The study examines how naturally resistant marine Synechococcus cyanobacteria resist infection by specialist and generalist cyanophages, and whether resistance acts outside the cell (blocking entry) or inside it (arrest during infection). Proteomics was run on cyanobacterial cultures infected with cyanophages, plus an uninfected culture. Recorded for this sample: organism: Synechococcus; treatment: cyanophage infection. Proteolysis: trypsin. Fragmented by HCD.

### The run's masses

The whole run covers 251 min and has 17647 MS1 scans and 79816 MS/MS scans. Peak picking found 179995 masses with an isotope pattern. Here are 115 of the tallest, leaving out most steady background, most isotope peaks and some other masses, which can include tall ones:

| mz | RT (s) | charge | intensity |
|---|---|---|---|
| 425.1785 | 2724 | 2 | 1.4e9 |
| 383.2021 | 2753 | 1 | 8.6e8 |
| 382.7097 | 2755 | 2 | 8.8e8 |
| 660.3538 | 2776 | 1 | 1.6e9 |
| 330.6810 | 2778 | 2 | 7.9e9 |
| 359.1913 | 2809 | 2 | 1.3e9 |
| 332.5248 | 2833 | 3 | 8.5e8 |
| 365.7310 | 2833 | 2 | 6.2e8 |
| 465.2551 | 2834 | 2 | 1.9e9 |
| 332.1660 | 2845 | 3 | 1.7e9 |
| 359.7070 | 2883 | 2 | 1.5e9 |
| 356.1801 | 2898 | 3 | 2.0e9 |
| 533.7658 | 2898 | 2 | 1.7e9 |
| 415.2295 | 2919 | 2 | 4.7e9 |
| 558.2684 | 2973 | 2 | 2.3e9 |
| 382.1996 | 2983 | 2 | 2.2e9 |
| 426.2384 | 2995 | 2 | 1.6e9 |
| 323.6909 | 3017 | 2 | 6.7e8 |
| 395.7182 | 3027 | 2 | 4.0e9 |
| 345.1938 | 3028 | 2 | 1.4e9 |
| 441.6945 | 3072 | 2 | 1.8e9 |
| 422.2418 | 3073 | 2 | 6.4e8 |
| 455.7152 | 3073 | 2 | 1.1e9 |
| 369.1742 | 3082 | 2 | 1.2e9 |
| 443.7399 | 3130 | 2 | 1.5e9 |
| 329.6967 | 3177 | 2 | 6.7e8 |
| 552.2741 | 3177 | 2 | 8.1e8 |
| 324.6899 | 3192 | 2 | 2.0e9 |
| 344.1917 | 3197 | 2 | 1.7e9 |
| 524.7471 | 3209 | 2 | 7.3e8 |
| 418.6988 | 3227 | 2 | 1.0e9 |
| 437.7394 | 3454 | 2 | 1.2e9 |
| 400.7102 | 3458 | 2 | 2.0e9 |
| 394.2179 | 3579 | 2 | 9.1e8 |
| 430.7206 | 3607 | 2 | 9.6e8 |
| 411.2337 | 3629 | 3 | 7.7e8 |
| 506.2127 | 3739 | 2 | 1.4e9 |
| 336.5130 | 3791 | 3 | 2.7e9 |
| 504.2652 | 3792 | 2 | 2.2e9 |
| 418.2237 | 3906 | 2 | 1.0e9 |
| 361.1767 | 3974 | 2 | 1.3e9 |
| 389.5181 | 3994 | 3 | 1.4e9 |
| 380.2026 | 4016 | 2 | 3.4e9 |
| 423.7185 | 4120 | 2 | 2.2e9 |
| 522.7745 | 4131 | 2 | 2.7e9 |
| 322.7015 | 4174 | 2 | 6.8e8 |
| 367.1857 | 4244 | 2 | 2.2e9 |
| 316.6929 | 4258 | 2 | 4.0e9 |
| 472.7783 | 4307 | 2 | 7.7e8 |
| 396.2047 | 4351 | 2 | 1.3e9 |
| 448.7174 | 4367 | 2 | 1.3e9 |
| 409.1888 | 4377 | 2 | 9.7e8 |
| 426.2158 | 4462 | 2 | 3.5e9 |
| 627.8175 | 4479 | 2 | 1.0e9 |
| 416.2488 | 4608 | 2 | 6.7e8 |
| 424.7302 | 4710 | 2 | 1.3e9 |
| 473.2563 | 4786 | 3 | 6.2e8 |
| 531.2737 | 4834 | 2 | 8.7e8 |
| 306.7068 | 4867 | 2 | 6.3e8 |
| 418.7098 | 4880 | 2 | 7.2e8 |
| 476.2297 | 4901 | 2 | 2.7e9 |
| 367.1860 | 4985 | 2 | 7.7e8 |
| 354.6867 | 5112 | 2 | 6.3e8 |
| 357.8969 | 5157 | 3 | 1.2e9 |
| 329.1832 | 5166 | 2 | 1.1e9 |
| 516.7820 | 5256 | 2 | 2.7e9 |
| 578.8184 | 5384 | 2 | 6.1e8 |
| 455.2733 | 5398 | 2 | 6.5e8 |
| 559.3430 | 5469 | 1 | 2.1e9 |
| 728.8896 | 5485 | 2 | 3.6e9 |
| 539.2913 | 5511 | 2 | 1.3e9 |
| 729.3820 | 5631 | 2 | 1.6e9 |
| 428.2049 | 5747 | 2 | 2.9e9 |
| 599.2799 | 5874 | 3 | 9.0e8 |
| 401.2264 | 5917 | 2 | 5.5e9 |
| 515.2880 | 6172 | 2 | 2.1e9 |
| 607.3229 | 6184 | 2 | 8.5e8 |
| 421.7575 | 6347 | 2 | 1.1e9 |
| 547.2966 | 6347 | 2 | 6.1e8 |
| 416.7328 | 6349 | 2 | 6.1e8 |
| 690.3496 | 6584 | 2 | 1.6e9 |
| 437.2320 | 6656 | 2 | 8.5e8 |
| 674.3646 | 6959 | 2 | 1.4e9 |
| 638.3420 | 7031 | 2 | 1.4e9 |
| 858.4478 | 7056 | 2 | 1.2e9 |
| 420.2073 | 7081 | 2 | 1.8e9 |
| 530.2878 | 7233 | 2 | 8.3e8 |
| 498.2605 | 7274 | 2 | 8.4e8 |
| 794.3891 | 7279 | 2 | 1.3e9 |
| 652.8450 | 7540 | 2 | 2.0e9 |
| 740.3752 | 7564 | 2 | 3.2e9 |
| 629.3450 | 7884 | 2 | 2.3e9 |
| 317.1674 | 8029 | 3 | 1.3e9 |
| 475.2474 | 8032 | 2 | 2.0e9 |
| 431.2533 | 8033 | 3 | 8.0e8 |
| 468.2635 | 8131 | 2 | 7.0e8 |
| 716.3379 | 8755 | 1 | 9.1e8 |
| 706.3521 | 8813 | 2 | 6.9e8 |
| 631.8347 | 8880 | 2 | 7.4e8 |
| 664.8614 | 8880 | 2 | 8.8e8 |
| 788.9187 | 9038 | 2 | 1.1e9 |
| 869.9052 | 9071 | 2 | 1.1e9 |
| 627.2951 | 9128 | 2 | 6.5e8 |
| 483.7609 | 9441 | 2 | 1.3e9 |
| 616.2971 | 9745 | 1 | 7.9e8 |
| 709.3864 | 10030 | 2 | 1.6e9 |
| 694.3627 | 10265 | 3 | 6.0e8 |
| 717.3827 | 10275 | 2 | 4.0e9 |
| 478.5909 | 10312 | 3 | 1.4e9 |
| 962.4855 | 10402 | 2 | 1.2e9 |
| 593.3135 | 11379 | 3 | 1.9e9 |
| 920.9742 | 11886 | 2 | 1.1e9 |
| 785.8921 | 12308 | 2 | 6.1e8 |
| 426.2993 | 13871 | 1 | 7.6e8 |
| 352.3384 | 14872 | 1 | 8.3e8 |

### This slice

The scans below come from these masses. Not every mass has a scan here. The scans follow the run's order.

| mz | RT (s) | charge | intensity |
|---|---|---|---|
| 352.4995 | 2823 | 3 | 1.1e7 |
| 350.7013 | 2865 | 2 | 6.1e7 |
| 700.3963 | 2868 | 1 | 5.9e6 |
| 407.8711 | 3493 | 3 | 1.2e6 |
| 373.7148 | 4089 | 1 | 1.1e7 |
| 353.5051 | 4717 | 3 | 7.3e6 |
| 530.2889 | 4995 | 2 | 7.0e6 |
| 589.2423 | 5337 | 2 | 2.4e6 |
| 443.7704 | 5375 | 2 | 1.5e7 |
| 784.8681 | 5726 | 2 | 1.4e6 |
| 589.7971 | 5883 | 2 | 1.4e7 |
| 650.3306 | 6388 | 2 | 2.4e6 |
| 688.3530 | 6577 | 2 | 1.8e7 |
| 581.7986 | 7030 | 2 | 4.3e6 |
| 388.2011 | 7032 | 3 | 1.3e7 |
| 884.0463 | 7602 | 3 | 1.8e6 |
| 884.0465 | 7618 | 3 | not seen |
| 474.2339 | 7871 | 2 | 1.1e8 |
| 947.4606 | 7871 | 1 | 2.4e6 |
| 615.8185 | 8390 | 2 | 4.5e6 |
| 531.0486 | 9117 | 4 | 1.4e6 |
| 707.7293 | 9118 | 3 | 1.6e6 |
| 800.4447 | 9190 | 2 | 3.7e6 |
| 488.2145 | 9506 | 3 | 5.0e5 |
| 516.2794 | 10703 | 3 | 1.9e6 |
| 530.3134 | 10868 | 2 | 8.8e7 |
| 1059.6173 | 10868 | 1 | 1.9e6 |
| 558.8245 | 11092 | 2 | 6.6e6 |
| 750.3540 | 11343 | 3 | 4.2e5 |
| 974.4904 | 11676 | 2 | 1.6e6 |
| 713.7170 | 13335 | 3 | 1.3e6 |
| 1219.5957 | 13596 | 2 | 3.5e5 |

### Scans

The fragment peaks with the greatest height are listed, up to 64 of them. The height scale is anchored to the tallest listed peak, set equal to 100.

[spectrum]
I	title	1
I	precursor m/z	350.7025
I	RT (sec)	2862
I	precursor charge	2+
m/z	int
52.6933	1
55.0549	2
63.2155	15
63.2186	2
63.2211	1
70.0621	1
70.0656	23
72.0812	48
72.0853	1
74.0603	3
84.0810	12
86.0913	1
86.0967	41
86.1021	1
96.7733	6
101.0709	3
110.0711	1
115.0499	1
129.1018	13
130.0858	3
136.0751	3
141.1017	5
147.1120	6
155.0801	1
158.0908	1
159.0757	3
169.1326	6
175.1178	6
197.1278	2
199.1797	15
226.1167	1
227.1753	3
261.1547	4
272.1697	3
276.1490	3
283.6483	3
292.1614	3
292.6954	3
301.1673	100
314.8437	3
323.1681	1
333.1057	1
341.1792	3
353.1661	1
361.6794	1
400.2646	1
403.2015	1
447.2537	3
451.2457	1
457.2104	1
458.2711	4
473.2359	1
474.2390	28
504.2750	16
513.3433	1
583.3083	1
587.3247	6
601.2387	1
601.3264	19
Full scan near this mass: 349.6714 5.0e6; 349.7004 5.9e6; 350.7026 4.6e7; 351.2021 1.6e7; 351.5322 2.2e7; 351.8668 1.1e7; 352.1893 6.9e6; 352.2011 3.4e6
ID: VPGSVNK (99%)
Identified fragments: 70.0656 [imm. P], 72.0812 [imm. V], 84.0810 [imm. K-NH3], 129.1018 [y1-H2O], 130.0858 [y1-NH3], 147.1120 [y1], 155.0801 [int. PG], 169.1326 [a2], 197.1278 [b2], 261.1547 [y2], 292.1614 [y6-H2O 2+], 301.1673 [y6 2+], 323.1681 [b4-H2O], 341.1792 [b4], 447.2537 [y4], 504.2750 [y5], 601.3264 [y6]

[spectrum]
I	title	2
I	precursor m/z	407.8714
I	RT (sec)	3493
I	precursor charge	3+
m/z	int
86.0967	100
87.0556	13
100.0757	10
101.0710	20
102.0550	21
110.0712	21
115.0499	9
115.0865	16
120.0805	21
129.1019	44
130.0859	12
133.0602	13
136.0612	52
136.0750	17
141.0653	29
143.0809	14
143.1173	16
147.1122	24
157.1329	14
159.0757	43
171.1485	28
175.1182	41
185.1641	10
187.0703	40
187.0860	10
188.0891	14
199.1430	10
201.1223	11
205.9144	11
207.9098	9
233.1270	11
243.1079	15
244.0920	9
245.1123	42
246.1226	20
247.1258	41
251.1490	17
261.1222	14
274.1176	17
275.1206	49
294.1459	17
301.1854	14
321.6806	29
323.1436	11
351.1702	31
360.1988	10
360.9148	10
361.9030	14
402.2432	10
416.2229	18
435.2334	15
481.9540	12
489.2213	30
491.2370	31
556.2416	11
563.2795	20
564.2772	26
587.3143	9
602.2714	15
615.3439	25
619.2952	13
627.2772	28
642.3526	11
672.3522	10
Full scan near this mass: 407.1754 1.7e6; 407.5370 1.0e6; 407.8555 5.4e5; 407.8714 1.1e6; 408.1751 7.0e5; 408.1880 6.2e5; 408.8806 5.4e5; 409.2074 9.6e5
ID: RM[Oxidation]GQIQMQGR isolated at M+1 (98%)
Identified fragments: 86.0967 [imm. L/I], 101.0710 [imm. Q], 175.1182 [y1], 245.1123 [b4 2+], 246.1226 [y4 2+], 360.1988 [y3], 489.2213 [b4], 491.2370 [y4], 602.2714 [y5-NH3], 619.2952 [y5]

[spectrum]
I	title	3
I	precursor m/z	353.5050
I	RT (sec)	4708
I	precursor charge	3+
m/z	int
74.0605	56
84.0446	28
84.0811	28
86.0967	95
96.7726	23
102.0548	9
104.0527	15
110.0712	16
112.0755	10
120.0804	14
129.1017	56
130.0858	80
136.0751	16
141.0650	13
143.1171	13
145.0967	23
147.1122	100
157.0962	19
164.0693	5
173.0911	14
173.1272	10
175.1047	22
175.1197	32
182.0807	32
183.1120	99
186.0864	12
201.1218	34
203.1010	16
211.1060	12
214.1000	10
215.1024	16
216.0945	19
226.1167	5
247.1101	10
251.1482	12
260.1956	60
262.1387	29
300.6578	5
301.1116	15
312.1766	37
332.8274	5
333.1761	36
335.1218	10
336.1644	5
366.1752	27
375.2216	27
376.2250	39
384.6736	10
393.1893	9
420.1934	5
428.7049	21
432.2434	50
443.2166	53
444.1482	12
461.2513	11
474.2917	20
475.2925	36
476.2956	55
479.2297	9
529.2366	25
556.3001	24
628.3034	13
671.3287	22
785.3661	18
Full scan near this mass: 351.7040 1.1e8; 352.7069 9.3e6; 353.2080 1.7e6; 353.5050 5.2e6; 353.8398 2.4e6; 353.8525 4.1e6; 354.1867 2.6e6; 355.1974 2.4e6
ID: TTANDLMHR (99%)
Identified fragments: 74.0605 [a1], 86.0967 [imm. L/I], 104.0527 [imm. M], 110.0712 [imm. H], 175.1047 [a2], 175.1197 [y1], 203.1010 [b2], 301.1116 [int. AND], 312.1766 [y2], 336.1644 [y5 2+], 384.6736 [y6-NH3 2+], 393.1893 [y6 2+], 420.1934 [y7-NH3 2+], 428.7049 [y7 2+], 443.2166 [y3], 479.2297 [y8 2+], 556.3001 [y4], 671.3287 [y5], 785.3661 [y6]

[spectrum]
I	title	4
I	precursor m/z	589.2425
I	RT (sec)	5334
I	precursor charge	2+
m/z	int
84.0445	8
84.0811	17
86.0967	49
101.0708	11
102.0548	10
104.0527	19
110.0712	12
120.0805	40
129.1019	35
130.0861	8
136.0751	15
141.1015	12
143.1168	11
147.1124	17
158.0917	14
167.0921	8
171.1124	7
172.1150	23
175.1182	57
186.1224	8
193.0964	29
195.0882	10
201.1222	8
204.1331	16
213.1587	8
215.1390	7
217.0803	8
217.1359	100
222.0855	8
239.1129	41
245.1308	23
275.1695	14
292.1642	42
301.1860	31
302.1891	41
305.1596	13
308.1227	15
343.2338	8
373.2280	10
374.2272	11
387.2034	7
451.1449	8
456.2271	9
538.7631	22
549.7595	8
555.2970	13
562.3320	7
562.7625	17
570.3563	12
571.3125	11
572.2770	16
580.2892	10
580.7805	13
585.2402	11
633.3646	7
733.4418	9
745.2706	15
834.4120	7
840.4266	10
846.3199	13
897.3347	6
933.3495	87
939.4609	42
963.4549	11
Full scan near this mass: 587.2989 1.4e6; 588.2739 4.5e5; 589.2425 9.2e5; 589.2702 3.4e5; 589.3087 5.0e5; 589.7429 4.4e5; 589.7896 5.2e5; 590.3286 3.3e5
ID: MISTC[Carbamidomethyl]SYC[Carbamidomethyl]R (99%)
Identified fragments: 86.0967 [imm. L/I], 104.0527 [imm. M], 136.0751 [imm. Y], 158.0917 [y1-NH3], 175.1182 [y1], 217.1359 [a2], 245.1308 [b2], 585.2402 [y4], 745.2706 [y5], 846.3199 [y6], 933.3495 [y7]

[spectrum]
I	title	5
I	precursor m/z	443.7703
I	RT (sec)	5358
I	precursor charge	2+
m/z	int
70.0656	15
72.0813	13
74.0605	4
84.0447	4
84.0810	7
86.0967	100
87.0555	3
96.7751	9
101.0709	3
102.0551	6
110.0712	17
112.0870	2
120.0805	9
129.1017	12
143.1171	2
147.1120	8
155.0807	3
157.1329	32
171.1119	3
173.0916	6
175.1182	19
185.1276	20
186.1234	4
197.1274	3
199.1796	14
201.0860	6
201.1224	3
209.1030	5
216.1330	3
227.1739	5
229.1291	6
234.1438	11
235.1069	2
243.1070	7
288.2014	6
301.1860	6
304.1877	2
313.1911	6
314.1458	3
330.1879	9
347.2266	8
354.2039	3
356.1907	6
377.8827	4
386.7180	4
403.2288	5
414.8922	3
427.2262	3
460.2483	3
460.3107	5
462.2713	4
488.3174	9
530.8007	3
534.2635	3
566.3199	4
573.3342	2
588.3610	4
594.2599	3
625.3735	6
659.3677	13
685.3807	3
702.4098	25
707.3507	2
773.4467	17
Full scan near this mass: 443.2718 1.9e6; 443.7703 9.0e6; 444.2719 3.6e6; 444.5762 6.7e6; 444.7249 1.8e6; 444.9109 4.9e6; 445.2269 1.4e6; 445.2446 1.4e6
ID: LANQILSK (99%)
Identified fragments: 84.0447 [imm. Q-NH3], 84.0810 [imm. K-NH3], 86.0967 [imm. L/I], 87.0555 [imm. N], 101.0709 [imm. Q], 129.1017 [y1-H2O], 147.1120 [y1], 157.1329 [a2], 185.1276 [b2], 199.1796 [int. IL-CO], 201.1224 [int. LS], 216.1330 [y2-H2O], 227.1739 [int. IL], 234.1438 [y2], 243.1070 [int. NQ], 314.1458 [int. ANQ], 347.2266 [y3], 356.1907 [int. NQI], 427.2262 [b4], 460.3107 [y4], 685.3807 [y6-NH3], 702.4098 [y6], 773.4467 [y7]

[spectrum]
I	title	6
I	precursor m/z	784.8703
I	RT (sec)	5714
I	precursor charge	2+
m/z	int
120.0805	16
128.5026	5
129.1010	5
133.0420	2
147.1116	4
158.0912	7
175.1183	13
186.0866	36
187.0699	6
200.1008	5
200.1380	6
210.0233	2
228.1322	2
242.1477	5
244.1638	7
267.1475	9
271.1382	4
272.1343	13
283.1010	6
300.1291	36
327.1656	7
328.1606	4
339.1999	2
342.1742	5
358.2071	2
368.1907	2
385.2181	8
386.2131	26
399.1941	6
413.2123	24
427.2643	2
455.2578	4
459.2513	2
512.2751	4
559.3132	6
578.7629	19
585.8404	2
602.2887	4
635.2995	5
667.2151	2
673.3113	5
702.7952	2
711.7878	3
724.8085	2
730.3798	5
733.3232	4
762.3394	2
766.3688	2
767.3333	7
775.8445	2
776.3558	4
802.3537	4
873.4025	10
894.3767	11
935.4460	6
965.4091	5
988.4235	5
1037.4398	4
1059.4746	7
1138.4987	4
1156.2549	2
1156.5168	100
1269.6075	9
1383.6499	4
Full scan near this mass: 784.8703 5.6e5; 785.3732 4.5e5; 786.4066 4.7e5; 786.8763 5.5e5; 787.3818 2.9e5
ID: no reliable match

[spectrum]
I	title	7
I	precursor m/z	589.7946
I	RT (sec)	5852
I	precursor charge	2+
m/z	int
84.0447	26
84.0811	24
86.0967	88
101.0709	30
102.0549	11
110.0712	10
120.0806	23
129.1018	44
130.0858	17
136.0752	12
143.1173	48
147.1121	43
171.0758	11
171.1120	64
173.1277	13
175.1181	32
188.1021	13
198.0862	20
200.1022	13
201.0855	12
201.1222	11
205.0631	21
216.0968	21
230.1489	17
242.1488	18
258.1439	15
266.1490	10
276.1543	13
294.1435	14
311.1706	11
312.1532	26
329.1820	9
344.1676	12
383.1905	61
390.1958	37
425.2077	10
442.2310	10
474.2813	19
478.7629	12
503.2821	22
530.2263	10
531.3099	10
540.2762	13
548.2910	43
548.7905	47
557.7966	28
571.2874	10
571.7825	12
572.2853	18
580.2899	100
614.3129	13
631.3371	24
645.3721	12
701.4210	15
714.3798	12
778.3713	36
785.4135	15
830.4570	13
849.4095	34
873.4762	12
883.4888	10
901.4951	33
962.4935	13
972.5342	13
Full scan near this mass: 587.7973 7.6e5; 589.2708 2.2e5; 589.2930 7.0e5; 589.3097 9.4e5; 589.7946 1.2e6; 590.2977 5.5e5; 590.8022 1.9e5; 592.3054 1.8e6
ID: QSLAM[Oxidation]QLNEK isolated at M+1 (90%)
Identified fragments: 84.0447 [imm. E-H2O], 84.0811 [imm. K-NH3], 86.0967 [imm. L/I], 101.0709 [a1], 102.0549 [imm. E], 129.1018 [y1-H2O], 130.0858 [y1-NH3], 147.1121 [y1], 173.1277 [int. SL-CO], 188.1021 [a2], 198.0862 [b2-H2O], 201.1222 [int. SL], 216.0968 [b2], 242.1488 [int. QL], 258.1439 [y2-H2O], 276.1543 [y2], 311.1706 [b3-H2O], 312.1532 [b3-NH3], 329.1820 [b3], 383.1905 [b4-NH3], 390.1958 [y3], 425.2077 [y7 2+], 503.2821 [y4], 530.2263 [b5-NH3], 580.2899 [precursor-H2O 2+], 614.3129 [y5-NH3], 631.3371 [y5], 714.3798 [y6-CH4SO], 778.3713 [y6], 785.4135 [y7-CH4SO], 849.4095 [y7], 962.4935 [y8]

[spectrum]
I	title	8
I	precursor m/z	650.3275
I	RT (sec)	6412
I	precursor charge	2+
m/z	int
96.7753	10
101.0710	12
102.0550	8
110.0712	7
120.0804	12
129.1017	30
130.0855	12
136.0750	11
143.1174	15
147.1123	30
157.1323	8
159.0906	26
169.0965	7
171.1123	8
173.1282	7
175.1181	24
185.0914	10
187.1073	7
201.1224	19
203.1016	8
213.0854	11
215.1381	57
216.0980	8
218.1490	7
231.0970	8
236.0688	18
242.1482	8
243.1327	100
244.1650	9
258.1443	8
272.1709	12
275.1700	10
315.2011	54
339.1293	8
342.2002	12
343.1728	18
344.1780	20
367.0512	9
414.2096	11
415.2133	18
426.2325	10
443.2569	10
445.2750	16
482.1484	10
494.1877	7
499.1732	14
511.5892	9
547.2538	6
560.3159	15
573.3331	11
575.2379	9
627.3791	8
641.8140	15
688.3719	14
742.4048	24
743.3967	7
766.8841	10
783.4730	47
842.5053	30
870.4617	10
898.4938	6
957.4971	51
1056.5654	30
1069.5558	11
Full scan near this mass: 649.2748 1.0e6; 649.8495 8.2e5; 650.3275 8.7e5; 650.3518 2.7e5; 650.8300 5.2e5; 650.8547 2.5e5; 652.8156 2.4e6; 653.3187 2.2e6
ID: ETGNDPLQAVQK (99%)
Identified fragments: 101.0710 [imm. Q], 102.0550 [a1], 129.1017 [y1-H2O], 130.0855 [y1-NH3], 147.1123 [y1], 203.1016 [a2], 213.0854 [b2-H2O], 231.0970 [b2], 258.1443 [y2-NH3], 275.1700 [y2], 445.2750 [y4], 499.1732 [b5-H2O], 573.3331 [y5], 641.8140 [precursor-NH3 2+], 783.4730 [y7], 898.4938 [y8], 1069.5558 [y10]
Probably mixed in: LEVSQDAIQPAK, charge 2, m/z 649.85; its peaks: 218.1490 [y2], 243.1327 [b2], 315.2011 [y3], 342.2002 [b3], 443.2569 [y4], 627.3791 [y6], 742.4048 [y7], 870.4617 [y8], 957.4971 [y9], 1056.5654 [y10]

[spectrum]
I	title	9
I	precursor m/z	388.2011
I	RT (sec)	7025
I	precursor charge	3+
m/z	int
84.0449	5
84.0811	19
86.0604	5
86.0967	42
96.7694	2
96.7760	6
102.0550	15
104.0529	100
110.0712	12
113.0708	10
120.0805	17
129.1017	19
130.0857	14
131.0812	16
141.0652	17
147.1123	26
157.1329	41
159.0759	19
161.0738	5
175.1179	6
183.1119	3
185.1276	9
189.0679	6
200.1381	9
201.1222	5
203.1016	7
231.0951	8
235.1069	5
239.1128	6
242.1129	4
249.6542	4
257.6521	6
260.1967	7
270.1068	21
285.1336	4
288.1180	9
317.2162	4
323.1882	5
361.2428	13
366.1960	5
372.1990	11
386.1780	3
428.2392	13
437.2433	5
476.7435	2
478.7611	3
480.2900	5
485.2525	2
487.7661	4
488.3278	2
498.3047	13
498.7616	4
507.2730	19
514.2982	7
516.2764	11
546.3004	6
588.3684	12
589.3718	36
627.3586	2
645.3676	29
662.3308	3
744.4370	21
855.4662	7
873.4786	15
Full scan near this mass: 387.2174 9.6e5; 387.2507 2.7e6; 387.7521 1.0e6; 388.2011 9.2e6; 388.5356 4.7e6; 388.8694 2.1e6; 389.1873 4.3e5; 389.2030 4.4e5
ID: MGTEVFHTLK (99%)
Identified fragments: 84.0449 [imm. E-H2O], 84.0811 [imm. K-NH3], 86.0967 [imm. L/I], 102.0550 [imm. E], 104.0529 [imm. M], 110.0712 [imm. H], 120.0805 [imm. F], 129.1017 [y1-H2O], 130.0857 [y1-NH3], 131.0812 [int. GT-CO], 141.0652 [int. GT-H2O], 147.1123 [y1], 159.0759 [int. GT], 161.0738 [a2], 189.0679 [b2], 203.1016 [int. TE-CO], 231.0951 [int. TE], 239.1128 [int. HT], 249.6542 [y4 2+], 260.1967 [y2], 270.1068 [int. GTE-H2O], 285.1336 [int. FH], 288.1180 [int. GTE], 323.1882 [y5 2+], 361.2428 [y3], 386.1780 [int. FHT], 428.2392 [y7-H2O 2+], 437.2433 [y7 2+], 478.7611 [y8-H2O 2+], 480.2900 [y4-H2O], 487.7661 [y8 2+], 498.3047 [y4], 507.2730 [y9-H2O 2+], 516.2764 [y9 2+], 627.3586 [y5-H2O], 645.3676 [y5], 744.4370 [y6], 855.4662 [y7-H2O], 873.4786 [y7]

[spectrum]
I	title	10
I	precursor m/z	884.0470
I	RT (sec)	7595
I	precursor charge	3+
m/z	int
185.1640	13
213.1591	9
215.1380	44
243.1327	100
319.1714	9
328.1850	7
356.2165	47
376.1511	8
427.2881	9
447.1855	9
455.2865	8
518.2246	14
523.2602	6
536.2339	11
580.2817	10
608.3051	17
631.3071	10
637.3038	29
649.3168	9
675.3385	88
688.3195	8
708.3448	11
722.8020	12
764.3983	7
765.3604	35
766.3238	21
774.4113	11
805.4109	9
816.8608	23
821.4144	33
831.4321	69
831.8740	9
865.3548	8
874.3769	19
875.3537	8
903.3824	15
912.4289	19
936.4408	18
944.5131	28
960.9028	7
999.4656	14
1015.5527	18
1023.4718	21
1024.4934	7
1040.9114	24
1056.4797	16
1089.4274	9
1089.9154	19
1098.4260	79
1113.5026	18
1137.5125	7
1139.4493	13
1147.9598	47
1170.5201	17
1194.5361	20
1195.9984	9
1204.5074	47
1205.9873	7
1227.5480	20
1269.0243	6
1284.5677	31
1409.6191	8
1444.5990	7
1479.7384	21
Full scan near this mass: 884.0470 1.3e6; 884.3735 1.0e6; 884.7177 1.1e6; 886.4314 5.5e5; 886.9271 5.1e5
ID: LELVDC[Carbamidomethyl]DGSHDSQGNSDGGVTC[Carbamidomethyl]SIK (99%)
Identified fragments: 185.1640 [int. LV-CO], 213.1591 [int. LV], 215.1380 [a2], 243.1327 [b2], 328.1850 [int. LVD], 356.2165 [b3], 427.2881 [a4], 455.2865 [b4], 608.3051 [y5], 764.3983 [y7], 821.4144 [y8], 903.3824 [y18 2+], 936.4408 [y9], 960.9028 [y19 2+], 1023.4718 [y10], 1040.9114 [y20 2+], 1089.4274 [y21-H2O 2+], 1089.9154 [y21-NH3 2+], 1098.4260 [y21 2+], 1137.5125 [y11], 1139.4493 [y22-NH3 2+], 1147.9598 [y22 2+], 1194.5361 [y12], 1204.5074 [y23 2+], 1269.0243 [y24 2+], 1409.6191 [y14]

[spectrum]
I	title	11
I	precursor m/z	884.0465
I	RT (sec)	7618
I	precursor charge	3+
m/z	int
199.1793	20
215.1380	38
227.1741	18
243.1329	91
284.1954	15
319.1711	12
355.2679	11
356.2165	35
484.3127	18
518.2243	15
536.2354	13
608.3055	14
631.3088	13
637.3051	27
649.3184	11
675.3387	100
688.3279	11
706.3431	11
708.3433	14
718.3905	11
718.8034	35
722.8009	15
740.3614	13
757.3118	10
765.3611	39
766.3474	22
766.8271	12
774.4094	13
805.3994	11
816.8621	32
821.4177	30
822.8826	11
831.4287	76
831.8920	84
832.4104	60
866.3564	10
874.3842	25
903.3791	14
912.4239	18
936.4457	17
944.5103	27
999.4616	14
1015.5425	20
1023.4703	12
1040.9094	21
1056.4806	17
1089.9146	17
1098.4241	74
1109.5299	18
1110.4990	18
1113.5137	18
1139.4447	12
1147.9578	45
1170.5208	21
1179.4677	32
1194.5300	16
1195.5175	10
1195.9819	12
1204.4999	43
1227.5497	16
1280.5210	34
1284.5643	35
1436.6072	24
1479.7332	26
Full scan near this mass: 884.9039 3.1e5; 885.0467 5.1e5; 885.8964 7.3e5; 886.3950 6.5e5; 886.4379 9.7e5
The same precursor as scan 10 and at about the same time. Recurring here: that scan's y9, y10, y12, y18 2+, y20 2+, y21 2+, y22 2+ and y23 2+.
ID: LELVDC[Carbamidomethyl]DGSHDSQGNSDGGVTC[Carbamidomethyl]SIK (99%)
Identified fragments: 215.1380 [a2], 243.1329 [b2], 356.2165 [b3], 608.3055 [y5], 757.3118 [b14 2+], 821.4177 [y8], 866.3564 [y17-NH3 2+], 903.3791 [y18 2+], 936.4457 [y9], 1023.4703 [y10], 1040.9094 [y20 2+], 1089.9146 [y21-NH3 2+], 1098.4241 [y21 2+], 1139.4447 [y22-NH3 2+], 1147.9578 [y22 2+], 1194.5300 [y12], 1195.9819 [b23 2+], 1204.4999 [y23 2+]

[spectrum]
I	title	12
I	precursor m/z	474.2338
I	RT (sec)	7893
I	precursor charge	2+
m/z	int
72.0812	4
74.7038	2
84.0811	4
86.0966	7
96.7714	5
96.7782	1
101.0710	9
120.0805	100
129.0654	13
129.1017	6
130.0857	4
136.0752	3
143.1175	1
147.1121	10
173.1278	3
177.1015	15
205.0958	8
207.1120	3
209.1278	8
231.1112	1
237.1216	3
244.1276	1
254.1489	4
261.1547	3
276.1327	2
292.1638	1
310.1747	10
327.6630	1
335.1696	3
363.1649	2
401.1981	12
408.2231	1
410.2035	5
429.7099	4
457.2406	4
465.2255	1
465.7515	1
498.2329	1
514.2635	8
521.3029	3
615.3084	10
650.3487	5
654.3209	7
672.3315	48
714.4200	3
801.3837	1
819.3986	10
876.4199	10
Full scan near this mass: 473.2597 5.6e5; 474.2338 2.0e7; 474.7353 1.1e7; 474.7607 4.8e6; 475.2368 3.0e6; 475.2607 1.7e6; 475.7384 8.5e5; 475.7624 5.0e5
ID: AGFGTGFYK (99%)
Identified fragments: 84.0811 [imm. K-NH3], 101.0710 [a2], 120.0805 [imm. F], 129.0654 [b2], 129.1017 [y1-H2O], 130.0857 [y1-NH3], 136.0752 [imm. Y], 147.1121 [y1], 177.1015 [int. GF-CO], 205.0958 [int. GF], 276.1327 [b3], 292.1638 [y2-H2O], 310.1747 [y2], 327.6630 [y6-H2O 2+], 363.1649 [int. GFGT], 401.1981 [y7-H2O 2+], 410.2035 [y7 2+], 429.7099 [y8-H2O 2+], 457.2406 [y3], 465.2255 [precursor-H2O 2+], 514.2635 [y4], 615.3084 [y5], 654.3209 [y6-H2O], 672.3315 [y6], 801.3837 [y7-H2O], 819.3986 [y7], 876.4199 [y8]

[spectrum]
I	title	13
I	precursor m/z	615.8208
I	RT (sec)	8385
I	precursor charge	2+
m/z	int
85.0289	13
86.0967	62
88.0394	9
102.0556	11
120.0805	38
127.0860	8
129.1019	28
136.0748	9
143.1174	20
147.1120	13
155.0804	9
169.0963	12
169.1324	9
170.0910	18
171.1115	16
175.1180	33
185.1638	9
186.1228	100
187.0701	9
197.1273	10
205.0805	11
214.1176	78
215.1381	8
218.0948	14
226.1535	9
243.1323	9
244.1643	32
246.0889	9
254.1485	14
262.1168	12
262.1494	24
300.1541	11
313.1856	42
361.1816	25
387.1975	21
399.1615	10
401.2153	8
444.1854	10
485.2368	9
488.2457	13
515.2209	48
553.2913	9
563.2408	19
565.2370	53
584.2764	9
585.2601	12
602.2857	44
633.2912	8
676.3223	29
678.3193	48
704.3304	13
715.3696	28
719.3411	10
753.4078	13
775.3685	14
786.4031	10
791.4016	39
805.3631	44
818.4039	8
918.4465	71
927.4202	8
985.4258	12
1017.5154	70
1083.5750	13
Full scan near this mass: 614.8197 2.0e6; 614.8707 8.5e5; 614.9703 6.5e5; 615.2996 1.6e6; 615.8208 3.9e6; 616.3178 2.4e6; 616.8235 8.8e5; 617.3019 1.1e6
ID: NVVLELSDGER (99%)
Identified fragments: 86.0967 [imm. L/I], 88.0394 [imm. D], 102.0556 [imm. E], 175.1180 [y1], 186.1228 [a2], 214.1176 [b2], 313.1856 [b3], 361.1816 [y3], 563.2408 [y5], 676.3223 [y6], 805.3631 [y7], 918.4465 [y8], 1017.5154 [y9]

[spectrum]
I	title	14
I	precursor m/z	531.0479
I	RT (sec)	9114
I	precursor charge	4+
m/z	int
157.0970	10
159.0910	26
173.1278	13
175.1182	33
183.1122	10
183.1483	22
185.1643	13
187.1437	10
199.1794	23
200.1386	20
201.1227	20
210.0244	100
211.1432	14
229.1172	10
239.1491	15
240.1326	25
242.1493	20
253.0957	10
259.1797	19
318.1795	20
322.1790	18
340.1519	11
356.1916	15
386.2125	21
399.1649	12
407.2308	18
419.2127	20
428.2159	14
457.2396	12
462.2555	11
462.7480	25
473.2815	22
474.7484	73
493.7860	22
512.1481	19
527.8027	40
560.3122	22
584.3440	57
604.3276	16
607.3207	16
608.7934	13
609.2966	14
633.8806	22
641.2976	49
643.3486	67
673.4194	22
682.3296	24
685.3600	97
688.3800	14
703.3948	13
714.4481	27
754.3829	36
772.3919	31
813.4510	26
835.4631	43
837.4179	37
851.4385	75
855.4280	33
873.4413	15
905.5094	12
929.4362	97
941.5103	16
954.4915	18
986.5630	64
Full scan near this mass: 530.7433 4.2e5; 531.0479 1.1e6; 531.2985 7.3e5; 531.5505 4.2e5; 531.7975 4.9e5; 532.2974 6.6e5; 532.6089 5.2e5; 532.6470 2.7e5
ID: NSRPADLTVLIQKPDAGGLR (99%)
Identified fragments: 175.1182 [y1], 407.2308 [y8 2+], 419.2127 [b8-H2O 2+], 428.2159 [b8 2+], 462.2555 [y9-H2O 2+], 462.7480 [y9-NH3 2+], 473.2815 [y5], 527.8027 [y10 2+], 584.3440 [y11 2+], 633.8806 [y12 2+], 641.2976 [b6], 685.3600 [y7], 754.3829 [b7], 813.4510 [y8], 837.4179 [b8-H2O], 855.4280 [b8], 941.5103 [y9], 954.4915 [b9]

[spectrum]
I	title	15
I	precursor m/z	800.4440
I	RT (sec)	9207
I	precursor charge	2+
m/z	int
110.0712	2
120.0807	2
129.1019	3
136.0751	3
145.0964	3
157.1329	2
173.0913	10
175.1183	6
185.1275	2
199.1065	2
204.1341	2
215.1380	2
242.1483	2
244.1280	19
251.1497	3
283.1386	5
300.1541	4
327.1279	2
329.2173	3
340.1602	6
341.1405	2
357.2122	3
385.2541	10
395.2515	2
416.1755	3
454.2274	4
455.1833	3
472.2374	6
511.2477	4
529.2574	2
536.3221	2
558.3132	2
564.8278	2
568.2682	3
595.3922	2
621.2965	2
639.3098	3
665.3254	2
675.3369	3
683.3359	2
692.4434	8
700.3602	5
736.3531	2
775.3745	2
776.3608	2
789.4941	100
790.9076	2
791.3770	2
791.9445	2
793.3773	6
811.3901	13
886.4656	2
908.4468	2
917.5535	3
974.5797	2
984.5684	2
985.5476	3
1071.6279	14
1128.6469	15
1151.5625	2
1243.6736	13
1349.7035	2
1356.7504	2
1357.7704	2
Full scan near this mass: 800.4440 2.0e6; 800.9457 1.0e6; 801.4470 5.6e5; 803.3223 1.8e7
ID: TAALDGPGQPPPLPIR (99%)
Identified fragments: 145.0964 [a2], 157.1329 [int. AL-CO], 173.0913 [b2], 175.1183 [y1], 185.1275 [int. AL], 244.1280 [b3], 283.1386 [int. PGQ], 300.1541 [int. ALD], 327.1279 [int. DGPG], 329.2173 [a4], 340.1602 [int. GPGQ], 357.2122 [b4], 385.2541 [y3], 454.2274 [b5-H2O], 472.2374 [b5], 511.2477 [b6-H2O], 529.2574 [b6], 536.3221 [y10 2+], 564.8278 [y11 2+], 595.3922 [y5], 665.3254 [b8-H2O], 683.3359 [b8], 692.4434 [y6], 789.4941 [y7], 793.3773 [b9-H2O], 811.3901 [b9], 908.4468 [b10], 917.5535 [y8], 974.5797 [y9], 1071.6279 [y10], 1128.6469 [y11], 1243.6736 [y12], 1356.7504 [y13]

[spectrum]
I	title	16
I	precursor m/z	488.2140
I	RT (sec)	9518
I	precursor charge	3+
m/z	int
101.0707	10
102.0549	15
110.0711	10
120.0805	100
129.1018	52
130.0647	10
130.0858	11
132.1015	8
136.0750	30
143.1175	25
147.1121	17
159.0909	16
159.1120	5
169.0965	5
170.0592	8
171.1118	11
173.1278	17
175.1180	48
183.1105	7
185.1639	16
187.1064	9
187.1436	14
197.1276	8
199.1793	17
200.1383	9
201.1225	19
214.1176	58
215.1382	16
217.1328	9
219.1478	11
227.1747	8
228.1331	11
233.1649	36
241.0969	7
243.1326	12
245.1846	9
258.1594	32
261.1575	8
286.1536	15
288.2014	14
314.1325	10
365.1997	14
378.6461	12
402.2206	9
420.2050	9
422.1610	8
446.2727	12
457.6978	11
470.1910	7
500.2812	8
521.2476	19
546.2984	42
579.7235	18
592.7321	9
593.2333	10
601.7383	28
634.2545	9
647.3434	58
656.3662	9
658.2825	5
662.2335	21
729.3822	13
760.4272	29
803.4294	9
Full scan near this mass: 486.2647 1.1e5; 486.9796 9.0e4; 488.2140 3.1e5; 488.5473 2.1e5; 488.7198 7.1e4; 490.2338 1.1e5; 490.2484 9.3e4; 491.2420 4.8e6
ID: FIGLDGDSVTMNR, carrying a calcium ion in place of two protons (+37.947 Da) at an undetermined site (90%)
Identified fragments: 120.0805 [imm. F], 175.1180 [y1], 233.1649 [a2], 261.1575 [b2], 420.2050 [y3], 521.2476 [y4], 546.2984 [b5], 592.7321 [y11-H2O 2+], 593.2333 [y11-NH3 2+], 601.7383 [y11 2+], 658.2825 [y12 2+]

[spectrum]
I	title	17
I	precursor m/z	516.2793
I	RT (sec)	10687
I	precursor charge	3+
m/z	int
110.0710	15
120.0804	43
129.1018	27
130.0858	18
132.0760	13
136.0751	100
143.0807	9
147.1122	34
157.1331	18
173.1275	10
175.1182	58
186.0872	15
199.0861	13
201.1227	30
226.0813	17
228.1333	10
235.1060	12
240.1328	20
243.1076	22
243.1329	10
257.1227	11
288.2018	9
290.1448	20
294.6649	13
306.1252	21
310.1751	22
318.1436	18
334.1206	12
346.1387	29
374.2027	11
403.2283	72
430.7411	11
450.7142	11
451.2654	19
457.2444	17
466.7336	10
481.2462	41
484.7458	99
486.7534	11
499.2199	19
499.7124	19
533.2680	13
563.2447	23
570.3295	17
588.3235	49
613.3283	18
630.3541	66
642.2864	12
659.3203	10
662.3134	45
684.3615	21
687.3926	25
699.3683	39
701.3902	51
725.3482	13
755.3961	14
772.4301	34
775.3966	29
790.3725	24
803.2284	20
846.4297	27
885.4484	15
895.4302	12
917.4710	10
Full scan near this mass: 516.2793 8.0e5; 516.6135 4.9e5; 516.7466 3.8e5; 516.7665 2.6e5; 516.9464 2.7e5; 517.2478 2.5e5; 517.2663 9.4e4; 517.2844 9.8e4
ID: AK[Carbamidomethyl]FEELAANLIDR (40%) / [Carbamidomethyl]-AKFEELAANLIDR (30%)
Identified fragments (best match): 120.0804 [b2-H2O 2+], 175.1182 [y1], 240.1328 [b2-NH3], 257.1227 [int. AAN], 290.1448 [y2], 403.2283 [y3], 533.2680 [b4], 613.3283 [y5-NH3], 630.3541 [y5], 662.3134 [b5], 684.3615 [y6-NH3], 701.3902 [y6], 755.3961 [y7-NH3], 772.4301 [y7], 775.3966 [b6], 846.4297 [b7], 917.4710 [b8]

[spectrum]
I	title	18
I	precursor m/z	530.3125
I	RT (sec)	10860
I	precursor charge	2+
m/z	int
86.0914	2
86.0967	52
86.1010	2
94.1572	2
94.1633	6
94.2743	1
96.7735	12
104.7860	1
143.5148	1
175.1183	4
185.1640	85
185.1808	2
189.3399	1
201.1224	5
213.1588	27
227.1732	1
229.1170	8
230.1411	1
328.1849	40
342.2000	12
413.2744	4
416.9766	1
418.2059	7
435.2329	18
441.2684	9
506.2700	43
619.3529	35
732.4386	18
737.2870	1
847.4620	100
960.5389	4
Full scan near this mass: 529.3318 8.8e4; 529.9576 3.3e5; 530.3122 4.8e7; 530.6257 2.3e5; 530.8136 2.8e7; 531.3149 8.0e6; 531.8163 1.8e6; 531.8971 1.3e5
ID: VIDLLAPYR (99%)
Identified fragments: 86.0967 [imm. L/I], 175.1183 [y1], 185.1640 [a2], 201.1224 [int. ID-CO], 213.1588 [b2], 227.1732 [int. LL], 229.1170 [int. ID], 328.1849 [b3], 342.2000 [int. IDL], 413.2744 [a4], 418.2059 [y3-NH3], 435.2329 [y3], 441.2684 [b4], 506.2700 [y4], 619.3529 [y5], 732.4386 [y6], 847.4620 [y7], 960.5389 [y8]

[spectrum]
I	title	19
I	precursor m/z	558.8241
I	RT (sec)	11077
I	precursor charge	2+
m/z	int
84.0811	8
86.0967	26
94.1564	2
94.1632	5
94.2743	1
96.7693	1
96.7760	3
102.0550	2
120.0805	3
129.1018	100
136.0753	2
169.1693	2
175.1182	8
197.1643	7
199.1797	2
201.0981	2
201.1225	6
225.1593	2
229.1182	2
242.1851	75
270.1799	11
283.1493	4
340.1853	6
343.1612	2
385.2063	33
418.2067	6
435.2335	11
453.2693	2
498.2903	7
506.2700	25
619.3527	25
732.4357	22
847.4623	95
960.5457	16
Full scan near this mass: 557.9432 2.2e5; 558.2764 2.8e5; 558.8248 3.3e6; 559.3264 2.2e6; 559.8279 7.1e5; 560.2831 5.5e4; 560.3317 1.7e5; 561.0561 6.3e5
Relative to scan 18, this peptide measures about 57.02 Da heavier. The peaks in common include that scan's y1, y3, y4, y5, y6, y7 and y8. Moved by the same mass: that scan's b2 to 270.1799, b3 to 385.2063, b4 to 498.2903.
ID: [Carbamidomethyl]-VIDLLAPYR (85%)
Identified fragments: 86.0967 [imm. L/I], 129.1018 [a1], 136.0753 [imm. Y], 175.1182 [y1], 201.1225 [int. ID-CO], 229.1182 [int. ID], 242.1851 [a2], 270.1799 [b2], 385.2063 [b3], 418.2067 [y3-NH3], 435.2335 [y3], 498.2903 [b4], 506.2700 [y4], 619.3527 [y5], 732.4357 [y6], 847.4623 [y7], 960.5457 [y8]

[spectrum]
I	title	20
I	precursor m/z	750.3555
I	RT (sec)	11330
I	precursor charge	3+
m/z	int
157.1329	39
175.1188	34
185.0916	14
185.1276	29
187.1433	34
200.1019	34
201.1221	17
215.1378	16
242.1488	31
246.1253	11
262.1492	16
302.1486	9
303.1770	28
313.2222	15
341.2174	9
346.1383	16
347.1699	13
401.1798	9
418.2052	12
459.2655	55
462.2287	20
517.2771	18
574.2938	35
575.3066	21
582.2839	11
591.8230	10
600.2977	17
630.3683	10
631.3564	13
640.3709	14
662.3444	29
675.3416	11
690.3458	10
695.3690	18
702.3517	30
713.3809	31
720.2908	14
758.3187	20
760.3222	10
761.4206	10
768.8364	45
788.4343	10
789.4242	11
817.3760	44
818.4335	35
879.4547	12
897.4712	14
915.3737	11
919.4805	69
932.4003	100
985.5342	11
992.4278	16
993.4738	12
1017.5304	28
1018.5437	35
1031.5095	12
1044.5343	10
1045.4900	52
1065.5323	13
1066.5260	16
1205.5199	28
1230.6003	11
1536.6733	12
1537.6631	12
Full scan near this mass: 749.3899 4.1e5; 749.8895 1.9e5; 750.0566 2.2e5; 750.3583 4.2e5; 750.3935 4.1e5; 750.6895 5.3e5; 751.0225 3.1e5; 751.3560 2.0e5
ID: AIGVGDSLPSFC[Carbamidomethyl]LDDQDGVQR (99%)
Identified fragments: 157.1329 [a2], 175.1188 [y1], 185.0916 [int. PS], 185.1276 [b2], 201.1221 [int. SL], 242.1488 [b3], 303.1770 [y2], 313.2222 [a4], 341.2174 [b4], 459.2655 [y4], 574.2938 [y5], 582.2839 [b7-H2O], 600.2977 [b7], 695.3690 [b8-H2O], 702.3517 [y6], 713.3809 [b8], 760.3222 [y13-NH3 2+], 768.8364 [y13 2+], 817.3760 [y7], 879.4547 [b10-H2O], 897.4712 [b10], 915.3737 [y8-NH3], 932.4003 [y8], 1044.5343 [b11], 1045.4900 [y9], 1205.5199 [y10], 1536.6733 [y13]

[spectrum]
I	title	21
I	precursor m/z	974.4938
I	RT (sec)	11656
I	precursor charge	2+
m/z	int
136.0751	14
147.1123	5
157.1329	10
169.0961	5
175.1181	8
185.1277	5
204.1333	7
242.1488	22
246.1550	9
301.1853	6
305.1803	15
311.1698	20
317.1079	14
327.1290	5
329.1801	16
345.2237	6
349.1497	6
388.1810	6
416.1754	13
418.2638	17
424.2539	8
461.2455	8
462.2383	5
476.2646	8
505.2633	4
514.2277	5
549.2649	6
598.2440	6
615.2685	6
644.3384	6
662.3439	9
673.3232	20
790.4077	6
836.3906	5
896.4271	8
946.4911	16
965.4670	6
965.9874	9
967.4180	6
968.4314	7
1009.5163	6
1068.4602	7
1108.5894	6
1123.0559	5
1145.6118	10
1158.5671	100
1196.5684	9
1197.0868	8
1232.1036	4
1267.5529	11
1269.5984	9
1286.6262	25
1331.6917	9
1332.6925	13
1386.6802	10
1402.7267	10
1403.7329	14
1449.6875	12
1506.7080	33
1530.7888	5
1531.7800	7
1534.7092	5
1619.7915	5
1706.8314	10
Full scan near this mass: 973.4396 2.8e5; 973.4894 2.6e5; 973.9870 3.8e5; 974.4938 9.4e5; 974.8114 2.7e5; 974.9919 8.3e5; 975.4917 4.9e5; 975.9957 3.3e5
ID: LQSIGYQPDGNLWMVAR (99%)
Identified fragments: 136.0751 [imm. Y], 175.1181 [y1], 242.1488 [b2], 246.1550 [y2], 301.1853 [a3], 311.1698 [b3-H2O], 329.1801 [b3], 345.2237 [y3], 349.1497 [int. GYQ], 424.2539 [b4-H2O], 476.2646 [y4], 644.3384 [b6-H2O], 662.3439 [b6], 790.4077 [b7], 946.4911 [y8], 1158.5671 [y10], 1269.5984 [b12-NH3], 1286.6262 [b12], 1449.6875 [y12], 1506.7080 [y13], 1619.7915 [y14], 1706.8314 [y15]
Probably mixed in: ALGGHFQGQLVYDPAVAQTSEWADMTK, charge 3, m/z 974.14; its peaks: 147.1123 [y1], 185.1277 [b2], 896.4271 [b9], 967.4180 [y8], 1009.5163 [b10], 1068.4602 [y9], 1108.5894 [b11], 1267.5529 [y11], 1386.6802 [b13], 1534.7092 [y14]

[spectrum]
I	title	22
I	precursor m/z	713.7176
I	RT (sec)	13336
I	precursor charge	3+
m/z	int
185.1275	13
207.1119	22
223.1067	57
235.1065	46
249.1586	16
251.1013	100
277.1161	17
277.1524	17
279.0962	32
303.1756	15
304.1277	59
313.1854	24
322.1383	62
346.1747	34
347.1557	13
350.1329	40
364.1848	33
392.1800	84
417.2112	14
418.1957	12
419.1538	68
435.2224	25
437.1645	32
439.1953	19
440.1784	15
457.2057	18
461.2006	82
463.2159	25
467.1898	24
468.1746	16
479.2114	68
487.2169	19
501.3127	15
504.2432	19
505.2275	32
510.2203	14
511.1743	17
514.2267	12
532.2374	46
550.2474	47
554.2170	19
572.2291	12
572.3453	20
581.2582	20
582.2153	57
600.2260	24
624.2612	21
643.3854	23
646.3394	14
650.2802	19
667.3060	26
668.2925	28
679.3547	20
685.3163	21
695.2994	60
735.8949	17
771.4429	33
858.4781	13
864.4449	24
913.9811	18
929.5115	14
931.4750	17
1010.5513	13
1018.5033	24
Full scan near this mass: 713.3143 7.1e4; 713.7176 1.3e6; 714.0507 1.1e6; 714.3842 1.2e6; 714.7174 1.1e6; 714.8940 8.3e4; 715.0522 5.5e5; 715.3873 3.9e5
ID: LAQVEQLEADLAEQLK[Carbamidomethyl]GAR (30%) / LAQVEQLEADLAE[Carbamidomethyl]QLKGAR (5%)
Identified fragments (best match): 185.1275 [b2], 303.1756 [y3], 313.1854 [b3], 679.3547 [y12 2+], 735.8949 [y13 2+], 858.4781 [y7], 864.4449 [y15 2+], 913.9811 [y16 2+], 929.5115 [y8]

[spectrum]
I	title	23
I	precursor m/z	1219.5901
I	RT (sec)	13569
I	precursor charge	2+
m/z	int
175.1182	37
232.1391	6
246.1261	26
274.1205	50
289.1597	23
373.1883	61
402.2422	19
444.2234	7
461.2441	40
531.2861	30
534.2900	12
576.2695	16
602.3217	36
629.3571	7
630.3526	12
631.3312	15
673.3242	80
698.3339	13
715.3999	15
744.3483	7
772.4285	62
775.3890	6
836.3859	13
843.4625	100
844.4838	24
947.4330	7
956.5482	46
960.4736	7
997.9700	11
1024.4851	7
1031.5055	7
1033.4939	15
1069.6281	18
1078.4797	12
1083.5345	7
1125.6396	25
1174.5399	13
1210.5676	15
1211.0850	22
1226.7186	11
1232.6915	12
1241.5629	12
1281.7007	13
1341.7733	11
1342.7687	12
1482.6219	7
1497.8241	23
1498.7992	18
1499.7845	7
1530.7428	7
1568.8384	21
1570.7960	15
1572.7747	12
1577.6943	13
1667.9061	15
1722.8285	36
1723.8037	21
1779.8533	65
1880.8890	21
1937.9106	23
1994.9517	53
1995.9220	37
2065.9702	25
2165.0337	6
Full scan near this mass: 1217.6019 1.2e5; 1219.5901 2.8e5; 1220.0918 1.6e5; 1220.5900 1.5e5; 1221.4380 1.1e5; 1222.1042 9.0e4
ID: none found

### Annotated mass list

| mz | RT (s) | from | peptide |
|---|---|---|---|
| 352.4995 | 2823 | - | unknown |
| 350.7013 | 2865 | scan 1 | VPGSVNK |
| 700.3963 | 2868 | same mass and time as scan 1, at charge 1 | VPGSVNK |
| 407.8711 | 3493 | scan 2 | RM[Oxidation]GQIQMQGR isolated at M+1 |
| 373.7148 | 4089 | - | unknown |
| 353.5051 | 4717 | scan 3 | TTANDLMHR |
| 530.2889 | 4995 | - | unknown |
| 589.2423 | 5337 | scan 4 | MISTC[Carbamidomethyl]SYC[Carbamidomethyl]R |
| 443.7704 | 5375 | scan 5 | LANQILSK |
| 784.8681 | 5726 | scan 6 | unknown |
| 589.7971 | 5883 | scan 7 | QSLAM[Oxidation]QLNEK isolated at M+1 |
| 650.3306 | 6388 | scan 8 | ETGNDPLQAVQK |
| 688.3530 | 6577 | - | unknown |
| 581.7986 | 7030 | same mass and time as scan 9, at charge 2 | MGTEVFHTLK |
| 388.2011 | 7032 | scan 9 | MGTEVFHTLK |
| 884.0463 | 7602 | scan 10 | LELVDC[Carbamidomethyl]DGSHDSQGNSDGGVTC[Carbamidomethyl]SIK |
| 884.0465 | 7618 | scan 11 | LELVDC[Carbamidomethyl]DGSHDSQGNSDGGVTC[Carbamidomethyl]SIK |
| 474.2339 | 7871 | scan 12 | AGFGTGFYK |
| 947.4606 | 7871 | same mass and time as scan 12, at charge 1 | AGFGTGFYK |
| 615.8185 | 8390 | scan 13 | NVVLELSDGER |
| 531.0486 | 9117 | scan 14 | NSRPADLTVLIQKPDAGGLR |
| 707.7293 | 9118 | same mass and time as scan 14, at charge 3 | NSRPADLTVLIQKPDAGGLR |
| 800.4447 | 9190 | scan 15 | TAALDGPGQPPPLPIR |
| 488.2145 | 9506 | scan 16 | FIGLDGDSVTMNR with a calcium ion in place of two protons (+37.947 Da) (unlocalised) |
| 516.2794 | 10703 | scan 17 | AK[Carbamidomethyl]FEELAANLIDR (only a guess) |
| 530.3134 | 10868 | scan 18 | VIDLLAPYR |
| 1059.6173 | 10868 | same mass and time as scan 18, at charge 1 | VIDLLAPYR |
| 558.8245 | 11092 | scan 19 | [Carbamidomethyl]-VIDLLAPYR |
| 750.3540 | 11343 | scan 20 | AIGVGDSLPSFC[Carbamidomethyl]LDDQDGVQR |
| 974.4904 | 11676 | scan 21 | LQSIGYQPDGNLWMVAR |
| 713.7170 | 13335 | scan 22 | LAQVEQLEADLAEQLK[Carbamidomethyl]GAR (only a guess) |
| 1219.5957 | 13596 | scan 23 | unknown |